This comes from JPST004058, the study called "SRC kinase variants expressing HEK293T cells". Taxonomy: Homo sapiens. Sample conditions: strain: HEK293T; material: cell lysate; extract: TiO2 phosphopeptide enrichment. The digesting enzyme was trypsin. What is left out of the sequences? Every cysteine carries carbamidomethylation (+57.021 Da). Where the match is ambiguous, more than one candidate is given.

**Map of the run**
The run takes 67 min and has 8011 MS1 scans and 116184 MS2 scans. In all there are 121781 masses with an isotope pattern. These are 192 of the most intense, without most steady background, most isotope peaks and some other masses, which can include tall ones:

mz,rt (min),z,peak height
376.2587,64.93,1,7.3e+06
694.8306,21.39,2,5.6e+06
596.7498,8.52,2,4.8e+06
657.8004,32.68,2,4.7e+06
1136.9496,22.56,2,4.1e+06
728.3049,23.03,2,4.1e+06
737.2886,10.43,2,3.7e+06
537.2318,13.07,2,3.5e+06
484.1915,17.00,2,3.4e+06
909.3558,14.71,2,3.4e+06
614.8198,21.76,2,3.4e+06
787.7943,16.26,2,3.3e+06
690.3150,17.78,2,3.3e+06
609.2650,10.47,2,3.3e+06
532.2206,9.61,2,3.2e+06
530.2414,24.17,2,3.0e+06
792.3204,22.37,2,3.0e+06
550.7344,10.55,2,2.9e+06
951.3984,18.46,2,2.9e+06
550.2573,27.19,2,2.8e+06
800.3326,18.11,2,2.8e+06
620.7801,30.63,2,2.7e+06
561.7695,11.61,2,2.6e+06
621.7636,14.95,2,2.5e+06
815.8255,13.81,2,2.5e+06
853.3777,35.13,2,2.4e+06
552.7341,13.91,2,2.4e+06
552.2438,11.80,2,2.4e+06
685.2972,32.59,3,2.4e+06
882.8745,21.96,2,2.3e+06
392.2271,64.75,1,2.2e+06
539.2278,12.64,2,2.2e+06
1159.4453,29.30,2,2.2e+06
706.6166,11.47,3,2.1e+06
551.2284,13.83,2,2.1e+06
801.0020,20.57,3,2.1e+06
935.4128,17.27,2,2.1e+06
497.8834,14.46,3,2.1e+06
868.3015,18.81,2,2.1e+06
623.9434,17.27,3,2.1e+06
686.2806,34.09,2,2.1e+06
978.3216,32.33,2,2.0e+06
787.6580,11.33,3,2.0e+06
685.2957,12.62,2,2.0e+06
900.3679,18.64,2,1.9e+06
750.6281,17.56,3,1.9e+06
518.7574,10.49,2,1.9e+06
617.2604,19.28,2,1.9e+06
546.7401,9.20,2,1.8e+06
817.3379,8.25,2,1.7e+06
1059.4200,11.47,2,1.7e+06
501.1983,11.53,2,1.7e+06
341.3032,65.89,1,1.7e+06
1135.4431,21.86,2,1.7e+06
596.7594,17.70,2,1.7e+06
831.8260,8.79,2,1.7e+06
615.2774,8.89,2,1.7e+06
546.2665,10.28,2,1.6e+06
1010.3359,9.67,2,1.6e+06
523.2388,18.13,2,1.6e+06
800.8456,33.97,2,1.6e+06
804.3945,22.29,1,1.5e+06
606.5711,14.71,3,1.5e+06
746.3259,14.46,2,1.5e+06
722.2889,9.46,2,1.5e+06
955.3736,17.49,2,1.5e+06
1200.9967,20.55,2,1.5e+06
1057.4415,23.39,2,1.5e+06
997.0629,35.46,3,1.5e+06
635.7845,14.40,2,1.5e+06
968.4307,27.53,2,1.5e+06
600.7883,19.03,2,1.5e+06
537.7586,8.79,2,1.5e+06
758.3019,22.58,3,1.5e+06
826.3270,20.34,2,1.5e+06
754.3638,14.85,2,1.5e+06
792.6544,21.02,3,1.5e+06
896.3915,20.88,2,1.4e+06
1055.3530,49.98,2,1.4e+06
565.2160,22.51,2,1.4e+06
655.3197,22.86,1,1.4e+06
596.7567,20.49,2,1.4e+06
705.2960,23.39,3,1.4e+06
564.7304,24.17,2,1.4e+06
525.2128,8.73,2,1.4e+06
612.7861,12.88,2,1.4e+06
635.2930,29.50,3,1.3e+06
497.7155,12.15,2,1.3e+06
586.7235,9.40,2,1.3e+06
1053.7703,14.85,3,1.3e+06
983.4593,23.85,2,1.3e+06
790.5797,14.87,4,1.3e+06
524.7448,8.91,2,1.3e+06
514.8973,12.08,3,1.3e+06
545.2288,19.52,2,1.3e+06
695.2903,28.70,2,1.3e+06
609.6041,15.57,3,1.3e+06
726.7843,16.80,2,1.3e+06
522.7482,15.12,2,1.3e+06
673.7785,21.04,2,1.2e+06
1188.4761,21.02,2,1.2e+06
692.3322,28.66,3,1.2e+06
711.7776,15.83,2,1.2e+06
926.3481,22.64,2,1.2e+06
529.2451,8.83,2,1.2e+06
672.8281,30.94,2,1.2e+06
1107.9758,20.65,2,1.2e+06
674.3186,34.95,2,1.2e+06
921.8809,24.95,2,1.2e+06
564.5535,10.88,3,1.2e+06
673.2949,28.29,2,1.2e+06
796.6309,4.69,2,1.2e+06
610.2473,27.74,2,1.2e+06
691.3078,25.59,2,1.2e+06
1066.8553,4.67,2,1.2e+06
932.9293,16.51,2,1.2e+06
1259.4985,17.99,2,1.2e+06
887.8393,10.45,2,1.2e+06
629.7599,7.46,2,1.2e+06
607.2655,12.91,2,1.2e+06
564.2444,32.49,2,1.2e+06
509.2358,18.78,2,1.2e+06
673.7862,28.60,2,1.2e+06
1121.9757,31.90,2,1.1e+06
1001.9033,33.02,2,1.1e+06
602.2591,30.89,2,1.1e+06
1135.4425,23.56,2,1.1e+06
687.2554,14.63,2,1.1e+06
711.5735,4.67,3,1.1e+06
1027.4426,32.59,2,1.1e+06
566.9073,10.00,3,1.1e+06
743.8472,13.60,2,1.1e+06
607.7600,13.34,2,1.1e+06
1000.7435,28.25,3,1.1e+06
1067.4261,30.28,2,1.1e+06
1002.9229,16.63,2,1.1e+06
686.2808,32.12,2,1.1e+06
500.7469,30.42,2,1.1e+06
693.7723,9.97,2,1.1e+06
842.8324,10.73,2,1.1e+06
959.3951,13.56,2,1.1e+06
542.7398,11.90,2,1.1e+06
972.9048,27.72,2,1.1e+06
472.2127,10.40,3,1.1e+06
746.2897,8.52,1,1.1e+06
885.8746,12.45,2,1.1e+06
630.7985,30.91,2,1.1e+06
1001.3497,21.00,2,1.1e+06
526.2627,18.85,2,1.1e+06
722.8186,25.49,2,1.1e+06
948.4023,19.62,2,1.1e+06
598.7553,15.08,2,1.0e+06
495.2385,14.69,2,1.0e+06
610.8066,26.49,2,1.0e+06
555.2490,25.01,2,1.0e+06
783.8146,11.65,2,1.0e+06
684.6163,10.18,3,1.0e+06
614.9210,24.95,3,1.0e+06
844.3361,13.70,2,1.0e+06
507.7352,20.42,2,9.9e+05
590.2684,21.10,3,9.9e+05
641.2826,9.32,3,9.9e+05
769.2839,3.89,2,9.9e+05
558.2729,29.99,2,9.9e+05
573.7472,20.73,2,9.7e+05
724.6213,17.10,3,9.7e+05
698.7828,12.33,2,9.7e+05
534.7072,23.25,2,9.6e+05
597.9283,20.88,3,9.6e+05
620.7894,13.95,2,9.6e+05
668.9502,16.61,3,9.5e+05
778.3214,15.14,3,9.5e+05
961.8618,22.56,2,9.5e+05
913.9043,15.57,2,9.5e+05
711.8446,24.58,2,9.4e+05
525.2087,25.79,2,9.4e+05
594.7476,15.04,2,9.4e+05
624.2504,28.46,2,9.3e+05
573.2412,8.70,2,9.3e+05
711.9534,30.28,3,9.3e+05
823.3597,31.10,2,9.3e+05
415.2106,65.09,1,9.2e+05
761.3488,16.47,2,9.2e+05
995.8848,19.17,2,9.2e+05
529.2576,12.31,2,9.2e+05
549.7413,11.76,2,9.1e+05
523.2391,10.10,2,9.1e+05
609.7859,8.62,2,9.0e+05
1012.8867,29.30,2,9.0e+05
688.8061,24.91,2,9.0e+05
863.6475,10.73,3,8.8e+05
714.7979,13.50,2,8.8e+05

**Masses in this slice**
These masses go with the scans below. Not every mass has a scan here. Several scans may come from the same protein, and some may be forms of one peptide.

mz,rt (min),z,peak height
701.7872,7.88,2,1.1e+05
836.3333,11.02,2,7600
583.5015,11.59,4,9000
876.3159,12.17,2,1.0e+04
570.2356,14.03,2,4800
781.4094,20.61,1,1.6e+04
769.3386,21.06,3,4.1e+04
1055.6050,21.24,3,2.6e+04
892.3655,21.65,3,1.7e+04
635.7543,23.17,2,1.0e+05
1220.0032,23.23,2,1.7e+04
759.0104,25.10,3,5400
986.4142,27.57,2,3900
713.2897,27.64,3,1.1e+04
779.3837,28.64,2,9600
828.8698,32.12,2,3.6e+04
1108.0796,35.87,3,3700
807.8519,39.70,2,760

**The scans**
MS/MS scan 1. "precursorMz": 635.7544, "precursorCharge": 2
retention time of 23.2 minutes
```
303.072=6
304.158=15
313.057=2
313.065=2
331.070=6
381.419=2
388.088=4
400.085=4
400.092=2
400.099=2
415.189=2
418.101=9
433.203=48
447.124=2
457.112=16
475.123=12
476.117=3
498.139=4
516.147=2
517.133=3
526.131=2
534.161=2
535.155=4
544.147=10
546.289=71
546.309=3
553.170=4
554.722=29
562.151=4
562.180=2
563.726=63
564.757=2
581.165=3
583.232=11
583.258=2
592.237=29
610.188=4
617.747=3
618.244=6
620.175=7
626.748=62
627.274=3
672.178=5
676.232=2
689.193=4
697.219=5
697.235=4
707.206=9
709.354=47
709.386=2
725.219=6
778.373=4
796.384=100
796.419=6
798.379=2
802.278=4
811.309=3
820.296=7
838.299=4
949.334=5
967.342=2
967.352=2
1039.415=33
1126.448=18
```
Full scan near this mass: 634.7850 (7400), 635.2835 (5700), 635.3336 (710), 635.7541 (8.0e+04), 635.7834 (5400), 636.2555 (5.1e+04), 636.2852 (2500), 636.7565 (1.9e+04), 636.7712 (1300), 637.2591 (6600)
Call: SGSY[Phospho]SYLEER
How sure: almost certain
Lower-ranked matches: none
Fragment assignments:
  303.072 internal SY[Phospho]-CO
  304.158 y2+
  313.057 internal SY[Phospho]-H2O
  331.070 internal SY[Phospho]
  388.088 internal GSY[Phospho]
  400.092 internal SY[Phospho]S-H2O
  415.189 y3-H2O+
  418.101 internal SY[Phospho]S
  433.203 y3+
  457.112 b4-H2O+
  475.123 b4+
  534.161 a5+
  544.147 b5-H2O+
  546.289 y4+
  554.722 y8-H2O++
  562.151 b5+
  563.726 y8++
  581.165 internal SY[Phospho]SY
  583.232 y9-H2O++
  592.237 y9++
  626.748 precursor-H2O++
  697.219 a6+
  707.206 b6-H2O+
  709.354 y5+
  725.219 b6+
  778.373 y6-H2O+
  796.384 y6+
  820.296 b7-H2O+
  838.299 b7+
  949.334 b8-H2O+
  967.342 b8+
  1039.415 y7+
  1126.448 y8+

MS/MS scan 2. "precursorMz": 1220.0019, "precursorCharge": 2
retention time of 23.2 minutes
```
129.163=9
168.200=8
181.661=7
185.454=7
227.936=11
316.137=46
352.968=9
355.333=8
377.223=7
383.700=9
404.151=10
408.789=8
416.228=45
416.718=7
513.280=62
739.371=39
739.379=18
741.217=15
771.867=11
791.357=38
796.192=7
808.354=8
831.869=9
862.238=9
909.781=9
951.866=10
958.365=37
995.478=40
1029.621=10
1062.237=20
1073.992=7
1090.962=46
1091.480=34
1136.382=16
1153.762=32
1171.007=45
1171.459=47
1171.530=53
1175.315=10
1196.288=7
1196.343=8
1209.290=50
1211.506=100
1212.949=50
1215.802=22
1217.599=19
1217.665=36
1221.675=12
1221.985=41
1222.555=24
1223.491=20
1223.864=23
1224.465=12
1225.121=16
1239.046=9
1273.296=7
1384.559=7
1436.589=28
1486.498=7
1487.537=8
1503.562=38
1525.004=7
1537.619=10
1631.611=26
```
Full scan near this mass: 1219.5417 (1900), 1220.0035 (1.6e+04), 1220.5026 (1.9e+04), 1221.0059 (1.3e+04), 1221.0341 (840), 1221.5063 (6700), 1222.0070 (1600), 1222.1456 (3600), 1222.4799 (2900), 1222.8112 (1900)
Call: EEGPPPPSPDGASS[Phospho]DAEPEPPSGR
How sure: about even
Lower-ranked matches: EEGPPPPSPDGAS[Phospho]SDAEPEPPSGR - less likely
Too few site-determining ions to place the modification firmly.
Fragment assignments, taking the likeliest candidate:
  416.228 y4+
  513.280 y5+
  739.371 y7+
  791.357 b8+
  1090.962 y22++
  1171.007 precursor-H3PO4++
  1211.506 precursor-NH3++
  1436.589 y14+
  1631.611 y16-NH3+

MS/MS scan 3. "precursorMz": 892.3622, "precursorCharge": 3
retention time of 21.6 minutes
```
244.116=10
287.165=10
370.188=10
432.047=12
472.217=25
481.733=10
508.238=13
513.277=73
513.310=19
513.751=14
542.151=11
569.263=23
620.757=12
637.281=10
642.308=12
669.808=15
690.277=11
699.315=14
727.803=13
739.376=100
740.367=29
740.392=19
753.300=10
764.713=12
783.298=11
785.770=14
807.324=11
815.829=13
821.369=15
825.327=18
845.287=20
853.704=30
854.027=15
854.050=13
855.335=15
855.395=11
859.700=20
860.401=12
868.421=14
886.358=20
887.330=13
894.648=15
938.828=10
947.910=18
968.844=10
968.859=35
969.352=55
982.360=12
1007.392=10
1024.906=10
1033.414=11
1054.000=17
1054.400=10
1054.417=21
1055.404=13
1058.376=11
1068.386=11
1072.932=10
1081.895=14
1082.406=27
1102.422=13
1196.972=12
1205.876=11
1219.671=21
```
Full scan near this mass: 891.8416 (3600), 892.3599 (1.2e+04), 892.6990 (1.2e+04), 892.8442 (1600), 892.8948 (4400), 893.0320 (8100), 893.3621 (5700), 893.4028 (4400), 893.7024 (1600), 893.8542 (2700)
Call: REEGPPPPS[Phospho]PDGASS[Phospho]DAEPEPPSGR
How sure: about even
Lower-ranked matches: REEGPPPPS[Phospho]PDGAS[Phospho]SDAEPEPPSGR - less likely; REEGPPPPSPDGAS[Phospho]S[Phospho]DAEPEPPSGR - less likely
Too few site-determining ions to place the modification firmly.
Fragment assignments, taking the likeliest candidate:
  370.188 y7++
  472.217 b4+
  508.238 internal PEPPS
  513.277 y5+
  513.751 b10-H3PO4++
  569.263 b5+
  642.308 y6+
  669.808 y14-H3PO4++
  690.277 y13++
  727.803 b14++
  739.376 y7+
  815.829 y16-H2O++
  855.335 b17-H3PO4++
  859.700 precursor-H3PO4+++
  868.421 y8+
  886.358 precursor-H2O+++
  968.859 b18++
  1081.895 b20++
  1082.406 b20++ 13C
  1102.422 y21++

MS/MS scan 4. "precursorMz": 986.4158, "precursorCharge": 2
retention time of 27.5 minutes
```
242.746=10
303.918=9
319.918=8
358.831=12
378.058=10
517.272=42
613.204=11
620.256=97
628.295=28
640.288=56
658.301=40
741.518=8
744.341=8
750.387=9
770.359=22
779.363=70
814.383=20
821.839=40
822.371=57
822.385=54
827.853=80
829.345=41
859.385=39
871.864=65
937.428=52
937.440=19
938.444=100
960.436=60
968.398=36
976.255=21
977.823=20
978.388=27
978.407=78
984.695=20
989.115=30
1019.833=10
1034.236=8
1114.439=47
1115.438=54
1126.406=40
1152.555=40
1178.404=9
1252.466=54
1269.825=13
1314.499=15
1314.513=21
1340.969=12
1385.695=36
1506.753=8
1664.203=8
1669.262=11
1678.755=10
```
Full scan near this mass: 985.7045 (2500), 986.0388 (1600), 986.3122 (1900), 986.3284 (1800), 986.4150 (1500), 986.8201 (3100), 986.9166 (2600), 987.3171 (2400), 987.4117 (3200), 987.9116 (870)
Call: TESPATAAETAS[Phospho]EELDNR
How sure: more likely than not
Lower-ranked matches: TESPATAAET[Phospho]ASEELDNR - less likely
Too few site-determining ions to place the modification firmly.
Fragment assignments, taking the likeliest candidate:
  517.272 y4+
  628.295 y5-H2O+
  640.288 b7-H2O+
  658.301 b7+
  822.385 y16-H3PO4++
  827.853 y15++
  937.428 precursor-H3PO4++
  1114.439 y9+
  1115.438 y9+ 13C
  1314.513 y11+

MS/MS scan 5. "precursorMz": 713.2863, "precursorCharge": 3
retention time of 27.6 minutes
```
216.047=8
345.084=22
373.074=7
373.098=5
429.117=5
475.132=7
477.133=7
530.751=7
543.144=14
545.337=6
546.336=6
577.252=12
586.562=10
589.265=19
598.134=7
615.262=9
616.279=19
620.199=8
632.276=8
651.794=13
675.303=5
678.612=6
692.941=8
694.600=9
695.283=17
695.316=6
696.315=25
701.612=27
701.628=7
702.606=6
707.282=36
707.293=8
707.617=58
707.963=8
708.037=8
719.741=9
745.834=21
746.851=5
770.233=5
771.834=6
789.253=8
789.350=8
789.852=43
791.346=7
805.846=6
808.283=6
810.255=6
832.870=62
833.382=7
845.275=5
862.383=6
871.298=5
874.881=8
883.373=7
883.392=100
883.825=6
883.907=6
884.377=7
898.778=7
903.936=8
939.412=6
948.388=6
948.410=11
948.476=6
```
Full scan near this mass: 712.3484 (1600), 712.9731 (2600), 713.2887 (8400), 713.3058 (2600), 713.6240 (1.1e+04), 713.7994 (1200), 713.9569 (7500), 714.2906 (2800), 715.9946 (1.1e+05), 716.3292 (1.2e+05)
Call: Y[Phospho]ETSSTSAGDRY[Phospho]DSLLGR
How sure: highly likely
Lower-ranked matches: none
Fragment assignments:
  345.084 a2+
  373.074 b2+
  543.144 b4-H2O+
  545.337 y5+
  589.265 y16+++
  616.279 y10++
  632.276 y17+++
  651.794 y11++
  695.316 y12++
  707.282 precursor-H2O+++
  707.617 precursor-NH3+++
  745.834 y13++
  789.350 y14++
  832.870 y15++
  874.881 y16-NH3++
  883.392 y16++
  939.412 y17-NH3++

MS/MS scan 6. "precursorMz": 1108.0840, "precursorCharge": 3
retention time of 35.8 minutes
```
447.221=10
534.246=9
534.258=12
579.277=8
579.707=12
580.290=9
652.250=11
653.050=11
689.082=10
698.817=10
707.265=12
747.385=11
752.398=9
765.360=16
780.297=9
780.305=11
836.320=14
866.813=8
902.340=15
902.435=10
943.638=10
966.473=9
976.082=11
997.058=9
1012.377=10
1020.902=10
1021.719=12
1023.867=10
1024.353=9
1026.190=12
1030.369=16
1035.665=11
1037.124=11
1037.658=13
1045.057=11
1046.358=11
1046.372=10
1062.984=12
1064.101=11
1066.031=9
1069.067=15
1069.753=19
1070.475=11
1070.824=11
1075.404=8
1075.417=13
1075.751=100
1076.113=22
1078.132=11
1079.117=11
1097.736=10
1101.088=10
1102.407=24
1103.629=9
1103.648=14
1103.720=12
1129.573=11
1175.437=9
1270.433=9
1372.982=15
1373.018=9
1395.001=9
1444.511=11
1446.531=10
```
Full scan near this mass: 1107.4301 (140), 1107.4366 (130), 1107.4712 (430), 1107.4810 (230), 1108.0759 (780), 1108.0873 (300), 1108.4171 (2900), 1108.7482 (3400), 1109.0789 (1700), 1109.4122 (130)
Call: STGVSFWTQDS[Phospho]DENEQEQQS[Phospho]DTEEGSNK
How sure: less likely
Lower-ranked matches: STGVSFWT[Phospho]QDSDENEQEQQS[Phospho]DTEEGSNK - less likely; STGVSFWTQDS[Phospho]DENEQEQQSDT[Phospho]EEGSNK - less likely
Too few site-determining ions to place the modification firmly.
Fragment assignments, taking the likeliest candidate:
  534.246 y5+
  579.277 b6+
  707.265 y12-H2O++
  765.360 b7+
  780.297 y13++
  836.320 y14-NH3++
  1023.867 y17++
  1046.372 y9+
  1075.417 precursor-H3PO4+++
  1102.407 precursor-NH3+++
  1270.433 y21-H2O++

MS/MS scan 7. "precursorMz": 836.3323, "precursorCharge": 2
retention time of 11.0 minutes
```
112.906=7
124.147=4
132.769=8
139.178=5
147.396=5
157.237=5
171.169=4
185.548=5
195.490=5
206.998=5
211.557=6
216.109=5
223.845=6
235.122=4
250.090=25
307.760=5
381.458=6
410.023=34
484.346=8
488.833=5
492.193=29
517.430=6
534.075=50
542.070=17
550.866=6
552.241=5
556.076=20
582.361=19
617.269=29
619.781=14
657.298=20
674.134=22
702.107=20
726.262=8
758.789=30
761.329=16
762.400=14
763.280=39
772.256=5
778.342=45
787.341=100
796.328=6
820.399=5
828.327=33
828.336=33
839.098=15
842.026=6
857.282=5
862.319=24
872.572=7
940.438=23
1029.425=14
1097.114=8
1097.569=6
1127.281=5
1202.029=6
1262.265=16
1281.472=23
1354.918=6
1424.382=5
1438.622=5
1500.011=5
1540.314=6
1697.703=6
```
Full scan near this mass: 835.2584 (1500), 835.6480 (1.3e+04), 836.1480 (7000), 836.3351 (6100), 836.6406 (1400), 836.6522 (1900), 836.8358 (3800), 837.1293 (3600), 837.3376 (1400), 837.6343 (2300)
Call: KFDHESS[Phospho]PGTDEDK
How sure: more likely than not
Lower-ranked matches: KFDHES[Phospho]SPGTDEDK - less likely
Too few site-determining ions to place the modification firmly.
Fragment assignments, taking the likeliest candidate:
  657.298 b5+
  761.329 y7+
  763.280 b13++
  787.341 precursor-H3PO4++
  1281.472 b11+

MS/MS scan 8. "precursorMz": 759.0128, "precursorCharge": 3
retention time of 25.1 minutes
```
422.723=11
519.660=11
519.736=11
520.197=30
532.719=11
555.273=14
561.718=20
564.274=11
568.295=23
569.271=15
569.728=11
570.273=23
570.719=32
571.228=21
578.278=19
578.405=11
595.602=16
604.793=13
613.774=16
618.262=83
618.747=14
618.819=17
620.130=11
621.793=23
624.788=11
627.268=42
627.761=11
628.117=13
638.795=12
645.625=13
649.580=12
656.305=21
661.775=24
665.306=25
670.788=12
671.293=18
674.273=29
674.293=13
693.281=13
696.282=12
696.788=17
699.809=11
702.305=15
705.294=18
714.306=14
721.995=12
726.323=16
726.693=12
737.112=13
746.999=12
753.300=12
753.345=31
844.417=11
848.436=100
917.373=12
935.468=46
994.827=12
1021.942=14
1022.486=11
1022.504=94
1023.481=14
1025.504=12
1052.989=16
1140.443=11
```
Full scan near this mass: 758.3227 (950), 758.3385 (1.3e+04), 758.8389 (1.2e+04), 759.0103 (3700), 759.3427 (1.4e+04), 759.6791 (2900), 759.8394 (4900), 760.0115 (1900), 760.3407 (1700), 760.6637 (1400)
Call: TAANKS[Phospho]PCETISSPSSTLESK
How sure: more likely than not
Lower-ranked matches: T[Phospho]AANKSPCETISSPSSTLESK - less likely
Too few site-determining ions to place the modification firmly.
Fragment assignments, taking the likeliest candidate:
  520.197 b9++
  561.718 b10-H2O++
  568.295 y11++
  570.719 b10++
  578.278 b11-H3PO4++
  618.262 b11-H2O++
  618.747 b11-NH3++
  618.819 y12++
  621.793 b12-H3PO4++
  627.268 b11++
  661.775 b12-H2O++
  665.306 b13-H3PO4++
  670.788 b12++
  671.293 b12++ 13C
  705.294 b13-H2O++
  714.306 b13++
  753.345 precursor-NH3+++
  848.436 y8+
  935.468 y9+
  1022.504 y10+
  1140.443 b10+

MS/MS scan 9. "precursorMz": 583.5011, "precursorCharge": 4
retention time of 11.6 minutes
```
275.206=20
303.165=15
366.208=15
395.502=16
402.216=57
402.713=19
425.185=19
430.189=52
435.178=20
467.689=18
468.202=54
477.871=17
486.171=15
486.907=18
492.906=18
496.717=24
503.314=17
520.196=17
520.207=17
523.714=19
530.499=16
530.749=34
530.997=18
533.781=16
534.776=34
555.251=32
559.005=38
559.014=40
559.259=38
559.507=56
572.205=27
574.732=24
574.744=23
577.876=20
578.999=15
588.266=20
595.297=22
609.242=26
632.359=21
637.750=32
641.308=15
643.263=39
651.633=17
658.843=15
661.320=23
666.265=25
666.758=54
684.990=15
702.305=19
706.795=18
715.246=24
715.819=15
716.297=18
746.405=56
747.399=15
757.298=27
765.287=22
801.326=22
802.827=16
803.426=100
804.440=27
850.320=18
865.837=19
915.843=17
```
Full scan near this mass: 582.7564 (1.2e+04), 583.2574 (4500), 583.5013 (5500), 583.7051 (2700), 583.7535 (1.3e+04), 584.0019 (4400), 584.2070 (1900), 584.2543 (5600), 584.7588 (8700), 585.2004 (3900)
Call: GGS[Phospho]PHHSDCKN[Deamidated]GGGVGGGELDKK
How sure: highly likely
Lower-ranked matches: none
Fragment assignments:
  275.206 y2+
  402.216 y8++
  492.906 y15+++
  503.314 y4+
  555.251 b6-H3PO4+
  559.005 precursor-H3PO4++++
  559.259 precursor-H3PO4++++ 13C
  559.507 precursor-H3PO4++++ 13C2
  572.205 b10++
  578.999 precursor-H2O++++
  609.242 b12-H3PO4++
  632.359 y5+
  637.750 b13-H3PO4++
  651.633 y19+++
  658.843 y14++
  666.265 b14-H3PO4++
  715.246 b14++
  746.405 y7+
  757.298 b8-H3PO4+
  801.326 b18-H3PO4++
  803.426 y8+
  850.320 b18++
  865.837 b19-H3PO4++

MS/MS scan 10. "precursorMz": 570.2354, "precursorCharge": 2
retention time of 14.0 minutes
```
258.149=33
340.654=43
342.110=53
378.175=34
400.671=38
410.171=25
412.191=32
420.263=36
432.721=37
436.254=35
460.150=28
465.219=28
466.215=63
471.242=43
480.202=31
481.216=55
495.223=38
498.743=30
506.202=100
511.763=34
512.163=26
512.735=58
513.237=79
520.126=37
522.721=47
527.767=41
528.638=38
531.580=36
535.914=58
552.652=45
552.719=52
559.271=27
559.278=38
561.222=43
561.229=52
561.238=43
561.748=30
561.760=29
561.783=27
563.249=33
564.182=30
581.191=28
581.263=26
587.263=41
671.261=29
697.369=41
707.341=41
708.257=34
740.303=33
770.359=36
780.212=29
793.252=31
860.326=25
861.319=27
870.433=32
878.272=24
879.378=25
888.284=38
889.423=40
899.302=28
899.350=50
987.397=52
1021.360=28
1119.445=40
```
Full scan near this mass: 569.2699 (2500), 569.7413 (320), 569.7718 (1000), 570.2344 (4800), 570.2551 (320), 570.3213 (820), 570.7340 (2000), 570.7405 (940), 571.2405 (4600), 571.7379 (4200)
Call: QLGDS[Phospho]PAEDK
How sure: highly likely
Lower-ranked matches: none
Fragment assignments:
  400.671 y8-H3PO4++
  506.202 y9++
  559.271 y5+
  561.229 precursor-H2O++
  581.191 b5+
  708.257 y6-H2O+
  860.326 b8-H2O+
  861.319 b8-NH3+

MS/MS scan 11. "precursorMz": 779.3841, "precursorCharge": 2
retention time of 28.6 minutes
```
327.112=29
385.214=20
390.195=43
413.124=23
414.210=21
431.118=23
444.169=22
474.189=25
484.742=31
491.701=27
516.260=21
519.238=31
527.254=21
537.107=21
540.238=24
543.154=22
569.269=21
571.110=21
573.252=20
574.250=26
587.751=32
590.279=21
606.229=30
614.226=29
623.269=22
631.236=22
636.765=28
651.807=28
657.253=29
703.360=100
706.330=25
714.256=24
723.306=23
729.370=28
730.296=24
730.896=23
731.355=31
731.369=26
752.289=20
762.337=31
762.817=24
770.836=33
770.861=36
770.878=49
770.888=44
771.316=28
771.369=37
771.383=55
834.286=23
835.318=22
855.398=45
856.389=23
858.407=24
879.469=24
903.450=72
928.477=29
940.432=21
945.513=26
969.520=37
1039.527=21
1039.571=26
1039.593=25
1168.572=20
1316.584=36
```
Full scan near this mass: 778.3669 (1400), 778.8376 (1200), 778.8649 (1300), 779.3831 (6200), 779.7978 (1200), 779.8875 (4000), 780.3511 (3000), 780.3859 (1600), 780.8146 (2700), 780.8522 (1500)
Call: KLY[Phospho]EQILAENEK
How sure: almost certain
Lower-ranked matches: none
Fragment assignments:
  390.195 y3+
  444.169 internal AENE
  484.742 b7++
  519.238 y4+
  573.252 y5-NH3+
  590.279 y5+
  614.226 internal LY[Phospho]EQ
  703.360 y6+
  706.330 b11++
  770.861 precursor-NH3++
  855.398 b6+
  1039.527 b8+
  1168.572 b9+
  1316.584 y10+

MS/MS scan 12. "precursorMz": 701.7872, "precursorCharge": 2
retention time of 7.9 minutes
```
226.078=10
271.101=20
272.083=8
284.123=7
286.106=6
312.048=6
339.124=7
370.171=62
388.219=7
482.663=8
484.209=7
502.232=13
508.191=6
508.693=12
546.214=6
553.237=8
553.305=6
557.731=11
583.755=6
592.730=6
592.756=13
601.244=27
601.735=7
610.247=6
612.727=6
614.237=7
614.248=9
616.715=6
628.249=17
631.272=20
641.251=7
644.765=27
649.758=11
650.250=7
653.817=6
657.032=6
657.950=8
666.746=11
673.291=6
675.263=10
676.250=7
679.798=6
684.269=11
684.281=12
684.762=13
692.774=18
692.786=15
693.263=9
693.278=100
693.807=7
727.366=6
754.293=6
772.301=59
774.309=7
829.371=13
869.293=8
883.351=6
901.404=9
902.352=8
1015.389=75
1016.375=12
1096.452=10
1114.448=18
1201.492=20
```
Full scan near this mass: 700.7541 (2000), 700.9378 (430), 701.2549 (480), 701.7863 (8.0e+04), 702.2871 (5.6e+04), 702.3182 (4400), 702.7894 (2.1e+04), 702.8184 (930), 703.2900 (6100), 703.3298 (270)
Call: NSSVNEGSTY[Phospho]HK
How sure: almost certain
Lower-ranked matches: none
Fragment assignments:
  271.101 b3-H2O+
  272.083 b3-NH3+
  370.171 b4-H2O+
  484.209 b5-H2O+
  502.232 b5+
  508.191 y8++
  557.731 y9++
  592.730 y10-NH3++
  601.244 y10++
  610.247 y4-H2O+
  614.237 b6-NH3+
  628.249 y4+
  631.272 b6+
  644.765 y11++
  692.786 precursor-H2O++
  693.278 precursor-NH3++
  754.293 y6-H2O+
  772.301 y6+
  883.351 y7-H2O+
  1015.389 y8+
  1096.452 y9-H2O+
  1114.448 y9+
  1201.492 y10+

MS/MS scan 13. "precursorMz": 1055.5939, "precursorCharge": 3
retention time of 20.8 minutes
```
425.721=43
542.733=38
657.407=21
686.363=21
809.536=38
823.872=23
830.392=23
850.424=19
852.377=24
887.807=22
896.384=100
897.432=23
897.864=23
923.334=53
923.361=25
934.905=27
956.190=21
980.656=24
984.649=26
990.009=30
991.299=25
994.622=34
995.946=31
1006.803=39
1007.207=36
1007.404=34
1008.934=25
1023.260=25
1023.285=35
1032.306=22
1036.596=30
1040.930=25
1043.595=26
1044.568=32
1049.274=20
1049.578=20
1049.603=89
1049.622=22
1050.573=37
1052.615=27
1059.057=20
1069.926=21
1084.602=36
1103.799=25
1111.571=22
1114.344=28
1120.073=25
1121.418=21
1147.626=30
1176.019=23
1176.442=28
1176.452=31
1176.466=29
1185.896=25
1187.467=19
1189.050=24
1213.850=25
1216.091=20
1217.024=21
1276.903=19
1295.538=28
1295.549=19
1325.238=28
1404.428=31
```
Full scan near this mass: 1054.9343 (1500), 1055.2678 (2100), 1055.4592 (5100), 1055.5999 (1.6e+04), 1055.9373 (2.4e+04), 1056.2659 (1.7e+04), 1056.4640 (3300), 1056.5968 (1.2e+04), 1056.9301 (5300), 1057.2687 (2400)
Call: none found

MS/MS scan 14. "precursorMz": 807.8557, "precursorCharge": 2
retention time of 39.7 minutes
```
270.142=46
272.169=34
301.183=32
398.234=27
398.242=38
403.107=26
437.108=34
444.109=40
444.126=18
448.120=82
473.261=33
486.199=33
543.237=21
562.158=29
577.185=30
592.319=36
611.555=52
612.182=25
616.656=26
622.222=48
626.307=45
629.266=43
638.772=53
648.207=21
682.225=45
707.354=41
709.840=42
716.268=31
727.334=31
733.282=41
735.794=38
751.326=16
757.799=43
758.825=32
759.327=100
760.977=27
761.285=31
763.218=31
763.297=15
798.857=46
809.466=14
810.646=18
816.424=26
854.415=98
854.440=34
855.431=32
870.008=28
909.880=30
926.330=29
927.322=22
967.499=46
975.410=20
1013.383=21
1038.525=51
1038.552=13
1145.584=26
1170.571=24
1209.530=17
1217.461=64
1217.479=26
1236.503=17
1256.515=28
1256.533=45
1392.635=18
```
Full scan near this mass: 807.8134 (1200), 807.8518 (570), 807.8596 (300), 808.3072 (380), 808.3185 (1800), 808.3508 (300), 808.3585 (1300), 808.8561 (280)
Call: GFY[Phospho]EALFDGHPPGK
How sure: almost certain
Lower-ranked matches: none
Fragment assignments:
  301.183 y3+
  398.242 y4+
  448.120 b3+
  592.319 y6+
  648.207 b5+
  707.354 y7+
  761.285 b6+
  798.857 precursor-H2O++
  854.415 y8+
  967.499 y9+
  1038.525 y10+
  1217.461 b10+

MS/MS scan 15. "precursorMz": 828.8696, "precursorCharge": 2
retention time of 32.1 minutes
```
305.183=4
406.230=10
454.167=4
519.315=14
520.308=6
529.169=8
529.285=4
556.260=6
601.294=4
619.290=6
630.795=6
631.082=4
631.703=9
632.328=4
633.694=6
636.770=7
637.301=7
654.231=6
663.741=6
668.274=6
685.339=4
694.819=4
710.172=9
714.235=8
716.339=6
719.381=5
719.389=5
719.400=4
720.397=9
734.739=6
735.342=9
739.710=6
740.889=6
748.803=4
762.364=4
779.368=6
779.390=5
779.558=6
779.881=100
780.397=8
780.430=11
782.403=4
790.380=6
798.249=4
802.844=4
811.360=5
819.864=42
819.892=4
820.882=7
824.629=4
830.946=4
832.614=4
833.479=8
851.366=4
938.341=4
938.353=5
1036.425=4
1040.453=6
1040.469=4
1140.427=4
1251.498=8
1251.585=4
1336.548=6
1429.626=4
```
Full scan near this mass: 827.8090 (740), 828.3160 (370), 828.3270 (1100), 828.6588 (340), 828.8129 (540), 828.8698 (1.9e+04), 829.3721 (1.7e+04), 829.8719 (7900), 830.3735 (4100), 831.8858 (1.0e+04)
Call: KTGS[Phospho]Y[Phospho]GALAEITASK
How sure: more likely than not
Lower-ranked matches: KT[Phospho]GSY[Phospho]GALAEITASK - less likely
Too few site-determining ions to place the modification firmly.
Fragment assignments, taking the likeliest candidate:
  305.183 y3+
  406.230 y4+
  454.167 b4+
  519.315 y5+
  668.274 b12-NH3++
  719.389 y7+
  779.881 precursor-H3PO4++
  819.864 precursor-H2O++
  938.341 b8+
  1040.453 b10-H3PO4+
  1251.498 b11+

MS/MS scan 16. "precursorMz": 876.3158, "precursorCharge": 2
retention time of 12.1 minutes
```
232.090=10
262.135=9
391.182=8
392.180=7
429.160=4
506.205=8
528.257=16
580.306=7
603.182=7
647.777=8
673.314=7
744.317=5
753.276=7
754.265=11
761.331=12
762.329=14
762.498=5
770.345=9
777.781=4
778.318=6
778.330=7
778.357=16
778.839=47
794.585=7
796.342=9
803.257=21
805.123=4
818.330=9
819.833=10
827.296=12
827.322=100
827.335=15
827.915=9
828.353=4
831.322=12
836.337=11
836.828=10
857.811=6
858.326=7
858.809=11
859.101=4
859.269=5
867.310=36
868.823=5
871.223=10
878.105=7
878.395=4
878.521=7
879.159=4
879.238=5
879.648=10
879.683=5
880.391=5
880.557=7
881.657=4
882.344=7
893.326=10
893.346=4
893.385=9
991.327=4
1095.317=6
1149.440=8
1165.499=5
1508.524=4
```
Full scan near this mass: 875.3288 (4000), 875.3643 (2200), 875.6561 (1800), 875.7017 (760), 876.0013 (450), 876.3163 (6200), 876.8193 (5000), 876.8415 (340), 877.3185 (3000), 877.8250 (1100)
Call: KFDHES[Phospho]S[Phospho]PGTDEDK
How sure: almost certain
Lower-ranked matches: none
Fragment assignments:
  262.135 y2+
  391.182 y3+
  506.205 y4+
  528.257 b4+
  744.317 y7-NH3+
  754.265 b13-H3PO4++
  761.331 y7+
  803.257 b13++
  827.322 precursor-H3PO4++
  867.310 precursor-H2O++
  893.326 b7-H3PO4+
  1095.317 y9+

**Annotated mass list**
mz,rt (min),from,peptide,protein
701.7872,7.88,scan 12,NSSVNEGSTY[Phospho]HK,PPP1R12A
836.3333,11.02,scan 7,KFDHESS[Phospho]PGTDEDK (site uncertain),PPIG
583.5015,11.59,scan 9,GGS[Phospho]PHHSDCKN[Deamidated]GGGVGGGELDKK,ZNF703
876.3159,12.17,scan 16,KFDHES[Phospho]S[Phospho]PGTDEDK,PPIG
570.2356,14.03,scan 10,QLGDS[Phospho]PAEDK,ZNF703
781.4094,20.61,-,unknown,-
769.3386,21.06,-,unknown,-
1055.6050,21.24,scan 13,unknown,-
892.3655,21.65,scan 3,REEGPPPPS[Phospho]PDGASS[Phospho]DAEPEPPSGR (site uncertain),SMC4
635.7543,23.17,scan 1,SGSY[Phospho]SYLEER,PPP1R12A
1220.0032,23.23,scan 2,EEGPPPPSPDGASS[Phospho]DAEPEPPSGR (site uncertain),SMC4
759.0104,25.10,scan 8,TAANKS[Phospho]PCETISSPSSTLESK (site uncertain),TANC1
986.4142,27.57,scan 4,TESPATAAETAS[Phospho]EELDNR (site uncertain),SMC4
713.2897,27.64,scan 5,Y[Phospho]ETSSTSAGDRY[Phospho]DSLLGR,PPP1R12A
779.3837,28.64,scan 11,KLY[Phospho]EQILAENEK,PPP1R12A
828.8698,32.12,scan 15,KTGS[Phospho]Y[Phospho]GALAEITASK (site uncertain),PPP1R12A
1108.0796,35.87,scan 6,STGVSFWTQDS[Phospho]DENEQEQQS[Phospho]DTEEGSNK (only a guess),"PPP1R12A, if the peptide is right"
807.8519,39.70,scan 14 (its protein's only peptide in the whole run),GFY[Phospho]EALFDGHPPGK,EEF1D (rests on one peptide)

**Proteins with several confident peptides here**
- Scans 1, 5, 11, 12 and 15: 5 peptides of Protein phosphatase 1 regulatory subunit 12A (PPP1R12A, O14974). These scans cover residues 442-456, 540-551, 890-917 and 934-945 of its 1030 residues. Scan 6 may belong here too.
- Scans 2, 3 and 4: 3 peptides of Structural maintenance of chromosomes protein 4 (SMC4, Q9NTJ3). These scans cover residues 14-56 of its 1288 residues.
- Scans 9 and 10: 2 peptides of Zinc finger protein 703 (ZNF703, Q9H7S9). These scans cover residues 142-151 and 223-245 of its 590 residues.